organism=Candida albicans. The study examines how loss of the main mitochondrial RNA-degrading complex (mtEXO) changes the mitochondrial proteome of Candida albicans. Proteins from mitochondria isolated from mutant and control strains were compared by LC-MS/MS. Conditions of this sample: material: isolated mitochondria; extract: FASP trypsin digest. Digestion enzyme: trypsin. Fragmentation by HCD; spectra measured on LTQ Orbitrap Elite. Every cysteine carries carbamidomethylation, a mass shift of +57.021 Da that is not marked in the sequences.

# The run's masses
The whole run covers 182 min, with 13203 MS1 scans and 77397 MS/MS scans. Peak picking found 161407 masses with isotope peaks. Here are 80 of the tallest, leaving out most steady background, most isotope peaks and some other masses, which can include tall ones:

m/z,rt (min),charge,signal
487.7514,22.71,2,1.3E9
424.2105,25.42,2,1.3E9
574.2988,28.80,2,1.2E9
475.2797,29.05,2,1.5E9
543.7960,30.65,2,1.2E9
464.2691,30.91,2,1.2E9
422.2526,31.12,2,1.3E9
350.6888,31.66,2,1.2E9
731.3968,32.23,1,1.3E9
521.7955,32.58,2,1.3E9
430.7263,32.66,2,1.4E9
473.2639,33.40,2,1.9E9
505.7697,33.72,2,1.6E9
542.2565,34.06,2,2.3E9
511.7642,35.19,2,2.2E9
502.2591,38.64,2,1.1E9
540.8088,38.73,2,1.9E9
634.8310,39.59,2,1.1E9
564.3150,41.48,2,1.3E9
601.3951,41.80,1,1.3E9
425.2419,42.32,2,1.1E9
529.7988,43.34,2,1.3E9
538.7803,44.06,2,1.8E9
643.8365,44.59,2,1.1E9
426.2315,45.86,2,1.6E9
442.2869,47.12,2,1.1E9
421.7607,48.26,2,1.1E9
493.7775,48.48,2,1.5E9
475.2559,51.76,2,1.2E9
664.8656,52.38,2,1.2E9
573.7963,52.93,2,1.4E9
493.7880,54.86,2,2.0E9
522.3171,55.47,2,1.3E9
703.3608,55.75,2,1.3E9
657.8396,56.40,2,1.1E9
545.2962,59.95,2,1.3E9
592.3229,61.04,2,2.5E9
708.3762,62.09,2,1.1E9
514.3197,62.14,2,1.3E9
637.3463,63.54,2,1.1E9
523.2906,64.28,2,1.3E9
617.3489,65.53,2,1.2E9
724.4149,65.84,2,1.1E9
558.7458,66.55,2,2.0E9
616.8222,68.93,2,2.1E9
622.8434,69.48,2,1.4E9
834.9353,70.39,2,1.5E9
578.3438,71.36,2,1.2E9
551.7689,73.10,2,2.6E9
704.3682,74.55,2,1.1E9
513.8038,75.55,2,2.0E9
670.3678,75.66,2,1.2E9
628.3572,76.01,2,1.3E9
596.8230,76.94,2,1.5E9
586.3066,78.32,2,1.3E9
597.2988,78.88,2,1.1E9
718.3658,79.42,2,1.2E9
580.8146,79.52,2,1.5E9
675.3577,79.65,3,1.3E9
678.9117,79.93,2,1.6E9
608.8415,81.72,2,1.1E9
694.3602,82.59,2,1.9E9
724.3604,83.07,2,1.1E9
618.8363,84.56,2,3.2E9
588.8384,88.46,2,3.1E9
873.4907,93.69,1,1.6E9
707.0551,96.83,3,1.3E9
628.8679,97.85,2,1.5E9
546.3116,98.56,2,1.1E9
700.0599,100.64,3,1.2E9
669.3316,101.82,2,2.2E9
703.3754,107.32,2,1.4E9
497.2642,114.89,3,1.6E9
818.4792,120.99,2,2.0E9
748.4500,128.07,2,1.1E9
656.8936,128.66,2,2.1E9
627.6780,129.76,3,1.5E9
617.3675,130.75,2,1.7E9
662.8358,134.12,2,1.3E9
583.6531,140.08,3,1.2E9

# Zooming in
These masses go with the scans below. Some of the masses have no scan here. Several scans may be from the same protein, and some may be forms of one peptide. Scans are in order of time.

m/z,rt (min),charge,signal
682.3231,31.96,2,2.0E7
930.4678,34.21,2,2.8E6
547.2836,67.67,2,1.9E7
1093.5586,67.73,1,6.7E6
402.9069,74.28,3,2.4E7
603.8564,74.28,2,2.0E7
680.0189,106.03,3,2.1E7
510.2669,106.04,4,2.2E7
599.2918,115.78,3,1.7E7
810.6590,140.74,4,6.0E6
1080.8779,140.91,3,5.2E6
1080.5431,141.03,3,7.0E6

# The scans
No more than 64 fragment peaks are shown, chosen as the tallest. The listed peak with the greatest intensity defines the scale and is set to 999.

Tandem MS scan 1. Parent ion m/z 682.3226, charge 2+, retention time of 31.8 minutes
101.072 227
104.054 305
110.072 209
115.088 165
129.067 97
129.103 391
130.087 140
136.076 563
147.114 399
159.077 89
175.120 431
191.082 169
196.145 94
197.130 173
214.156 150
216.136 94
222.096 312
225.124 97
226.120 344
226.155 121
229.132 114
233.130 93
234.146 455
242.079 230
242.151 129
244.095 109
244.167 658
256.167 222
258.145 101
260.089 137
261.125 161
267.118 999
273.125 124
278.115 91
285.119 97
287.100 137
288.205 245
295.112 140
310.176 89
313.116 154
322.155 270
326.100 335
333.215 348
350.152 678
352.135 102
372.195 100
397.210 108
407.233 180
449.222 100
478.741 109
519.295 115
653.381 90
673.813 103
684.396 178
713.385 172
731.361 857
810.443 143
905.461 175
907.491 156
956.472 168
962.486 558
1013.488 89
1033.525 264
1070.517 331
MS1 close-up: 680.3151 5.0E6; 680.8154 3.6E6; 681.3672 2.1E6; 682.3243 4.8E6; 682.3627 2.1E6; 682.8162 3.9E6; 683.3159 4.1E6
Proposed peptide: GDSAAGGGQQNFVR - 90%
Interpreted peaks: 962.486 -> y9, 175.120 -> y1, 1033.525 -> y10, 242.079 -> b3-H2O, 101.072 -> immonium Q, 905.461 -> y8, 313.116 -> b4-H2O, 260.089 -> b3, 673.813 -> precursor-NH3 2+

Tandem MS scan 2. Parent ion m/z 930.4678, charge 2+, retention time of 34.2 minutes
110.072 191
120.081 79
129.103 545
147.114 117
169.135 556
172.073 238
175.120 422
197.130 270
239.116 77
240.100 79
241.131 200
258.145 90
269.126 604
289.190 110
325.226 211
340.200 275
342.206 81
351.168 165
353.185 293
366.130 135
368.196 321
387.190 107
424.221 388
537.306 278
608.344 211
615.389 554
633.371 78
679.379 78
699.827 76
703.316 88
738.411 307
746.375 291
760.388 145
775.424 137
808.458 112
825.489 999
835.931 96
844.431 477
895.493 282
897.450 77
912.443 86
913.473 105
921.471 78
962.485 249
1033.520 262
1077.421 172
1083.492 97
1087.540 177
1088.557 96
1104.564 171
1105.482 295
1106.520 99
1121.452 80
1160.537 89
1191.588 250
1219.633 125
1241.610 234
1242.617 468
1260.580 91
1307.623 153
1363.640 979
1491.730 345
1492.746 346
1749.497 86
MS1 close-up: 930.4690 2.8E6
Proposed peptide: GNPVKGDSAAGGGQQNFVR via the M+1 peak - 99%
Interpreted peaks: 1363.640 -> y14, 269.126 -> b3, 844.431 -> y17 2+, 175.120 -> y1, 1491.730 -> y15, 368.196 -> b4, 746.375 -> y15 2+, 340.200 -> a4, 1033.520 -> y10, 1191.588 -> y12, 962.485 -> y9, 172.073 -> b2, 325.226 -> int PVK, 241.131 -> a3, 1087.540 -> y11-NH3, 1104.564 -> y11, 351.168 -> b4-NH3, 1307.623 -> b15-NH3, 835.931 -> y17-NH3 2+, 120.081 -> immonium F, 897.450 -> b10

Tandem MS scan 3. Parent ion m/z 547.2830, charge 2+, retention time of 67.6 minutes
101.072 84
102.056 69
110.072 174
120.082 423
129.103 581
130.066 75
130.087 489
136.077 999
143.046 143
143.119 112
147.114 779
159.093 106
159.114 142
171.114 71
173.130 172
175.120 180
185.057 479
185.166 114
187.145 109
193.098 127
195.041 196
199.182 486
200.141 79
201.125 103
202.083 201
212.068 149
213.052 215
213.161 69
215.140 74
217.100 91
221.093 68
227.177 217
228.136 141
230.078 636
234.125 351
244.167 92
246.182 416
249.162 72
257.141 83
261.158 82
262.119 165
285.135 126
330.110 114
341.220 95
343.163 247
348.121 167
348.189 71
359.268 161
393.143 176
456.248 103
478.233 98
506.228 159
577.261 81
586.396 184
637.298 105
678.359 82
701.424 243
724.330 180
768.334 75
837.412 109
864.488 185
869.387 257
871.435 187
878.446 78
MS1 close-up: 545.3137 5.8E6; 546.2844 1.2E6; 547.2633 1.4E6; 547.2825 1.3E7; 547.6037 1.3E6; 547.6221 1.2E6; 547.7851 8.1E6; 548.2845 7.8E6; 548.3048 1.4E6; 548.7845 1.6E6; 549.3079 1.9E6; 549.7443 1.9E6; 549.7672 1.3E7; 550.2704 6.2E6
Proposed peptide: DNYDNLIVK - 99%
Interpreted peaks: 136.077 -> immonium Y, 147.114 -> y1, 230.078 -> b2, 129.103 -> y1-H2O, 130.087 -> y1-NH3, 246.182 -> y2, 343.163 -> int DNL, 701.424 -> y6, 213.052 -> b2-NH3, 202.083 -> a2, 864.488 -> y7, 586.396 -> y5, 393.143 -> b3, 359.268 -> y3, 506.228 -> int YDNL, 212.068 -> b2-H2O, 456.248 -> int DNLI, 341.220 -> int NLI

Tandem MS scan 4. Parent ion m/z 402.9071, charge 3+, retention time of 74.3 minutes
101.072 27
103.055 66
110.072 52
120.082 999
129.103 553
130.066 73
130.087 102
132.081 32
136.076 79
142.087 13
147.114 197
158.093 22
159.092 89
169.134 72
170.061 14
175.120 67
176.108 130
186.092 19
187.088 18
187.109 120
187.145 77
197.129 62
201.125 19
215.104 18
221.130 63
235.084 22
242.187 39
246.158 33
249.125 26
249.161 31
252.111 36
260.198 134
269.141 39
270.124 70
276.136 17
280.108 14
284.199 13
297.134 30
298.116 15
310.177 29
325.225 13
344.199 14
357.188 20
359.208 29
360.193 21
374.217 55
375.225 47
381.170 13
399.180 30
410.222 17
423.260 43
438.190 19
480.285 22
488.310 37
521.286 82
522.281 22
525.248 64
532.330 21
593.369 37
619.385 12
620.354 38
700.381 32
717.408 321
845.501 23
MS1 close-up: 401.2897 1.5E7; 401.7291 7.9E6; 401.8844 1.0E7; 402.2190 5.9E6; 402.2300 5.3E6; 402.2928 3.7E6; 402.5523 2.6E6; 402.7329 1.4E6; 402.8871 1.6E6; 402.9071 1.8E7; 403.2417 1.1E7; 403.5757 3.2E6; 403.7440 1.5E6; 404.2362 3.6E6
Proposed peptide: FTLKPVFQAR - 99%
Interpreted peaks: 120.082 -> immonium F, 717.408 -> y6, 521.286 -> y4, 169.134 -> int PV-CO, 175.120 -> y1, 221.130 -> a2, 197.129 -> int PV, 374.217 -> y3, 423.260 -> y7 2+, 242.187 -> int LK, 620.354 -> y5, 246.158 -> y2, 700.381 -> y6-NH3, 359.208 -> y6 2+, 101.072 -> immonium Q, 249.125 -> b2, 845.501 -> y7, 158.093 -> y1-NH3, 357.188 -> y3-NH3, 276.136 -> int FQ, 344.199 -> b3-H2O, 325.225 -> int KPV

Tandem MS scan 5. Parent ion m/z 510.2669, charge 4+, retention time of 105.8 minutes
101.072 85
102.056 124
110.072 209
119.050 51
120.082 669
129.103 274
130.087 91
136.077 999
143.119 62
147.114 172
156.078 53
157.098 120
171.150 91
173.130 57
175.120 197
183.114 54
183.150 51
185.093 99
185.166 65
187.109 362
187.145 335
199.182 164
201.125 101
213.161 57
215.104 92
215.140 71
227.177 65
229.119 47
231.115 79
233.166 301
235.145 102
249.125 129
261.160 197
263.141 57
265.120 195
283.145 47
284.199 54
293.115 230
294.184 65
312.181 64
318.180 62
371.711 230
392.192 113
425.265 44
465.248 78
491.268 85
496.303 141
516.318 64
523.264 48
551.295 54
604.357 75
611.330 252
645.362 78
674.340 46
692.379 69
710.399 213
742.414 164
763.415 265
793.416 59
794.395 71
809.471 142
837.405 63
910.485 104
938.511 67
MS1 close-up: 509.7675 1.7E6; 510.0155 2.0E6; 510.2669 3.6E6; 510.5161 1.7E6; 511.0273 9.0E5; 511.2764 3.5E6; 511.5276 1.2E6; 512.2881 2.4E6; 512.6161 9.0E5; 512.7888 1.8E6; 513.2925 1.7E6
Proposed peptide: IKESESYVYEVVDALHR via the M+1 peak - 99%
Interpreted peaks: 136.077 -> immonium Y, 611.330 -> y5, 710.399 -> y6, 110.072 -> immonium H, 175.120 -> y1, 809.471 -> y7, 496.303 -> y4, 102.056 -> immonium E, 938.511 -> y8, 312.181 -> y2, 837.405 -> b7, 551.295 -> y9 2+, 674.340 -> b6, 425.265 -> y3

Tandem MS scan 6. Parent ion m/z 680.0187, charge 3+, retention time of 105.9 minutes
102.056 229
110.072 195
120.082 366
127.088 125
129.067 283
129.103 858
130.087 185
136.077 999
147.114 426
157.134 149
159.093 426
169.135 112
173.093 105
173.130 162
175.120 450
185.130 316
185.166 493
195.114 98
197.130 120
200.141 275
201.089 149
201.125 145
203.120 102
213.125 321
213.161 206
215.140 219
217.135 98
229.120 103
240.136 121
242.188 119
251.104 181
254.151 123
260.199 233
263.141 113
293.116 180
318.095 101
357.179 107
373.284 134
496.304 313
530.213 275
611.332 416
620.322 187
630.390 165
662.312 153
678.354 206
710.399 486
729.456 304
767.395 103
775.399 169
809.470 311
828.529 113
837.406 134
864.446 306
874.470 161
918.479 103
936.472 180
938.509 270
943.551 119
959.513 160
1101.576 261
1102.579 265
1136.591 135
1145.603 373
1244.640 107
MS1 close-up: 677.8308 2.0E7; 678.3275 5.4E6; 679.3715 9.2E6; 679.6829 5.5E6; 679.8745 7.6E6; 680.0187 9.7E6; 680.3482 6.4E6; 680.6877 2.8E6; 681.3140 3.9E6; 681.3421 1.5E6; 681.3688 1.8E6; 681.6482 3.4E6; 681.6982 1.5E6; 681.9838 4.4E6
Proposed peptide: IKESESYVYEVVDALHR via the M+1 peak - 99%
Interpreted peaks: 136.077 -> immonium Y, 710.399 -> y6, 175.120 -> y1, 611.332 -> y5, 496.304 -> y4, 809.470 -> y7, 938.509 -> y8, 1102.579 -> y9 isotope, 1101.576 -> y9, 102.056 -> immonium E, 110.072 -> immonium H, 936.472 -> b8, 837.406 -> b7, 242.188 -> b2

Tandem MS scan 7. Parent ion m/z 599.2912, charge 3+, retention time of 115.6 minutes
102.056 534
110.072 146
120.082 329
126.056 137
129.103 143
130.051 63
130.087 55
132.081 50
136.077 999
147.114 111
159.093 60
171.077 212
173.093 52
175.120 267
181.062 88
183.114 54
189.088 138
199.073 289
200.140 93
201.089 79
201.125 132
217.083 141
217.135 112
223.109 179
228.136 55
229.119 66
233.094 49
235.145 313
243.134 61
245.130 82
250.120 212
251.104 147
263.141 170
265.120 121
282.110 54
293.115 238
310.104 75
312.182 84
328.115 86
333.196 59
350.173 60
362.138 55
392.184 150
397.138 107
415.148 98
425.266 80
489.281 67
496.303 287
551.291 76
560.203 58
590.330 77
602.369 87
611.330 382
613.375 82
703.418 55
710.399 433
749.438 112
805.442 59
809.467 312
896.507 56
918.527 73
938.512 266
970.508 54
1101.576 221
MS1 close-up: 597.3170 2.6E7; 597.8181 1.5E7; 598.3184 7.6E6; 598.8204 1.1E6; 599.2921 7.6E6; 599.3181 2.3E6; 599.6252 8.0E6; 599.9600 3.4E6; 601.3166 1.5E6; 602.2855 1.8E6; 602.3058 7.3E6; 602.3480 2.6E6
Proposed peptide: ESESYVYEVVDALHR - 99%
Interpreted peaks: 136.077 -> immonium Y, 102.056 -> a1, 710.399 -> y6, 611.330 -> y5, 235.145 -> int YV-CO, 809.467 -> y7, 199.073 -> b2-H2O, 496.303 -> y4, 175.120 -> y1, 938.512 -> y8, 293.115 -> int YE, 1101.576 -> y9, 223.109 -> int SY-CO, 263.141 -> int YV, 392.184 -> int VYE, 251.104 -> int SY, 110.072 -> immonium H, 217.083 -> b2, 189.088 -> a2, 201.125 -> int EV-CO, 265.120 -> int YE-CO, 415.148 -> b4-H2O, 328.115 -> b3-H2O, 312.182 -> y2, 425.266 -> y3, 551.291 -> y9 2+, 229.119 -> int EV, 350.173 -> int SYV, 233.094 -> int SY-H2O

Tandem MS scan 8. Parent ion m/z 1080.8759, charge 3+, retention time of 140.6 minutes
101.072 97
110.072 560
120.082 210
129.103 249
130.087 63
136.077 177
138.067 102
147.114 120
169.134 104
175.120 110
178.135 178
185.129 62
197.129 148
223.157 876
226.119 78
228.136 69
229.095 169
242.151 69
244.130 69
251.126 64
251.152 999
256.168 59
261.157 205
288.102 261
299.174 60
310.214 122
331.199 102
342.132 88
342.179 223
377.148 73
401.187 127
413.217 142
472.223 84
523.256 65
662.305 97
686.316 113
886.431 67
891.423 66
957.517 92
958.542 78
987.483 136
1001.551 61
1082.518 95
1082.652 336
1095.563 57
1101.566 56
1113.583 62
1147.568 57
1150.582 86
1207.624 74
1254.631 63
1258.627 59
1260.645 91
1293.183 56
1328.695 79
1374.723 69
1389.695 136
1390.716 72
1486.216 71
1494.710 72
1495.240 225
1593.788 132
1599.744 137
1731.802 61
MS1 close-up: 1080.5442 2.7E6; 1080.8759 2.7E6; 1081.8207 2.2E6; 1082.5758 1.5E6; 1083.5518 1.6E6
Proposed peptide: HLPVLVFNADKEFEPEDSAITSIYFDNK via the M+2 peak - 80% or HLPVLVFN(deam)ADKEFEPEDSAITSIYFDNK via the M+1 peak - 10%
The extra dalton could be deamidation or an isotope peak.
Interpreted peaks, assuming the first: 251.152 -> b2, 223.157 -> a2, 110.072 -> immonium H, 129.103 -> y1-H2O, 120.082 -> immonium F, 261.157 -> y2, 136.077 -> immonium Y, 197.129 -> int PV, 1599.744 -> y14, 987.483 -> y8, 310.214 -> int LPV, 147.114 -> y1, 686.316 -> y5, 169.134 -> int PV-CO, 342.132 -> int PED, 377.148 -> int FDN, 1494.710 -> y26 2+, 1486.216 -> y26-NH3 2+, 244.130 -> y2-NH3, 886.431 -> y7, 523.256 -> y4, 130.087 -> y1-NH3, 185.129 -> int AI, 1258.627 -> y11

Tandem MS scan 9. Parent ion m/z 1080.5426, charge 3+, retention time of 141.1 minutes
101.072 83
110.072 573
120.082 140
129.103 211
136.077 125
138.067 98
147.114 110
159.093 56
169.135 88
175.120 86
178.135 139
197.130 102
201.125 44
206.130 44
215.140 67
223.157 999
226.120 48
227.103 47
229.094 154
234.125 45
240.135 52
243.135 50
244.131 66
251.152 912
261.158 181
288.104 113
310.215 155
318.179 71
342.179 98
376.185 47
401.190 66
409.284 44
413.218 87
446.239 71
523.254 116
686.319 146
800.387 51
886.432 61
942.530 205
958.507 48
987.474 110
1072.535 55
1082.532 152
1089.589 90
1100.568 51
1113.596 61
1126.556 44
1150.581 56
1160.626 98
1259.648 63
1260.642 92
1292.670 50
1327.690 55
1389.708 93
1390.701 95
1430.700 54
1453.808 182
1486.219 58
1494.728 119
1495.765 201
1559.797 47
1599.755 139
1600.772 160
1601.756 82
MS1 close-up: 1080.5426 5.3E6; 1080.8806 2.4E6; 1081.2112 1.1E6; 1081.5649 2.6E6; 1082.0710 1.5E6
Proposed peptide: HLPVLVFNADKEFEPEDSAITSIYFDNK via the M+1 peak - 90%
Interpreted peaks: 223.157 -> a2, 251.152 -> b2, 110.072 -> immonium H, 129.103 -> y1-H2O, 261.158 -> y2, 310.215 -> int LPV, 686.319 -> y5, 120.082 -> immonium F, 1599.755 -> y14, 136.077 -> immonium Y, 1494.728 -> y26 2+, 523.254 -> y4, 147.114 -> y1, 987.474 -> y8, 197.130 -> int PV, 1089.589 -> b10-NH3, 169.135 -> int PV-CO, 215.140 -> int IT, 244.131 -> y2-NH3, 886.432 -> y7, 1486.219 -> y26-NH3 2+, 1100.568 -> y9, 800.387 -> y14 2+, 376.185 -> y3, 227.103 -> int EP, 1126.556 -> b20 2+, 409.284 -> int PVLV, 201.125 -> int SI

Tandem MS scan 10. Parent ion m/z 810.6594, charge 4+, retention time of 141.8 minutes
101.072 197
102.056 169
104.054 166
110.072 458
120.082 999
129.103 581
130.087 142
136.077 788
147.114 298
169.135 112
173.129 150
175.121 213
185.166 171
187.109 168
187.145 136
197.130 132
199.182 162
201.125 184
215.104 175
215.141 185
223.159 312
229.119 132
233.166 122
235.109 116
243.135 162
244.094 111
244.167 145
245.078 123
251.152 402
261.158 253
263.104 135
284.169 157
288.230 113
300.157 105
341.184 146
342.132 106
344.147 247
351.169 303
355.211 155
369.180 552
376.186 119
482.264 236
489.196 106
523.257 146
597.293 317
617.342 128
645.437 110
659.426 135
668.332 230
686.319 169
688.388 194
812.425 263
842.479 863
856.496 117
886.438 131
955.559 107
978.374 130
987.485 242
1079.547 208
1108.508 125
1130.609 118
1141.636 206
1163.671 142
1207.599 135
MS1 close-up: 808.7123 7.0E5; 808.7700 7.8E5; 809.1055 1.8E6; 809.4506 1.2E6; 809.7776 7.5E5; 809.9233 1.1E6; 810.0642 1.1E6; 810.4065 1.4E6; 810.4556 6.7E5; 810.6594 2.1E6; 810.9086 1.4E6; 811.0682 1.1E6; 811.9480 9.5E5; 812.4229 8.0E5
Proposed peptide: HLPVLVFNADKEFEPEDSAITSIYFDNK via the M+1 peak - 85% or another sequence or form - 15%
Interpreted peaks: 120.082 -> immonium F, 136.077 -> immonium Y, 129.103 -> y1-H2O, 110.072 -> immonium H, 251.152 -> b2, 223.159 -> a2, 147.114 -> y1, 261.158 -> y2, 987.485 -> y8, 102.056 -> immonium E, 686.319 -> y5, 523.257 -> y4, 130.087 -> y1-NH3, 659.426 -> b6, 886.438 -> y7, 376.186 -> y3, 342.132 -> int PED

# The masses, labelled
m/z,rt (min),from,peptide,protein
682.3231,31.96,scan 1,GDSAAGGGQQNFVR,VTC4
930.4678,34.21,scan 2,GNPVKGDSAAGGGQQNFVR via the M+1 peak,VTC4
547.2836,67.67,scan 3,DNYDNLIVK,VTC4
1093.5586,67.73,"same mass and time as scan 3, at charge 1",DNYDNLIVK,VTC4
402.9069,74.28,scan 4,FTLKPVFQAR,VTC4
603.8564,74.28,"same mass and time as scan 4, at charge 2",FTLKPVFQAR,VTC4
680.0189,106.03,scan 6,IKESESYVYEVVDALHR via the M+1 peak,VTC4
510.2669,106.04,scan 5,IKESESYVYEVVDALHR via the M+1 peak,VTC4
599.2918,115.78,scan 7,ESESYVYEVVDALHR,VTC4
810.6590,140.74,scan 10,HLPVLVFNADKEFEPEDSAITSIYFDNK via the M+1 peak,VTC4
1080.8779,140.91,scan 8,HLPVLVFNADKEFEPEDSAITSIYFDNK via the M+2 peak (uncertain),VTC4
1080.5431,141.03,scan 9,HLPVLVFNADKEFEPEDSAITSIYFDNK via the M+1 peak,VTC4

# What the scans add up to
- Scans 1, 2, 3, 4, 5, 6, 7, 8, 9 and 10: 7 peptides of Vacuolar transporter chaperone complex subunit 4 (VTC4, Q59PH5). These scans cover residues 74-90, 148-157, 166-174, 186-204 and 226-253 of its 709 residues.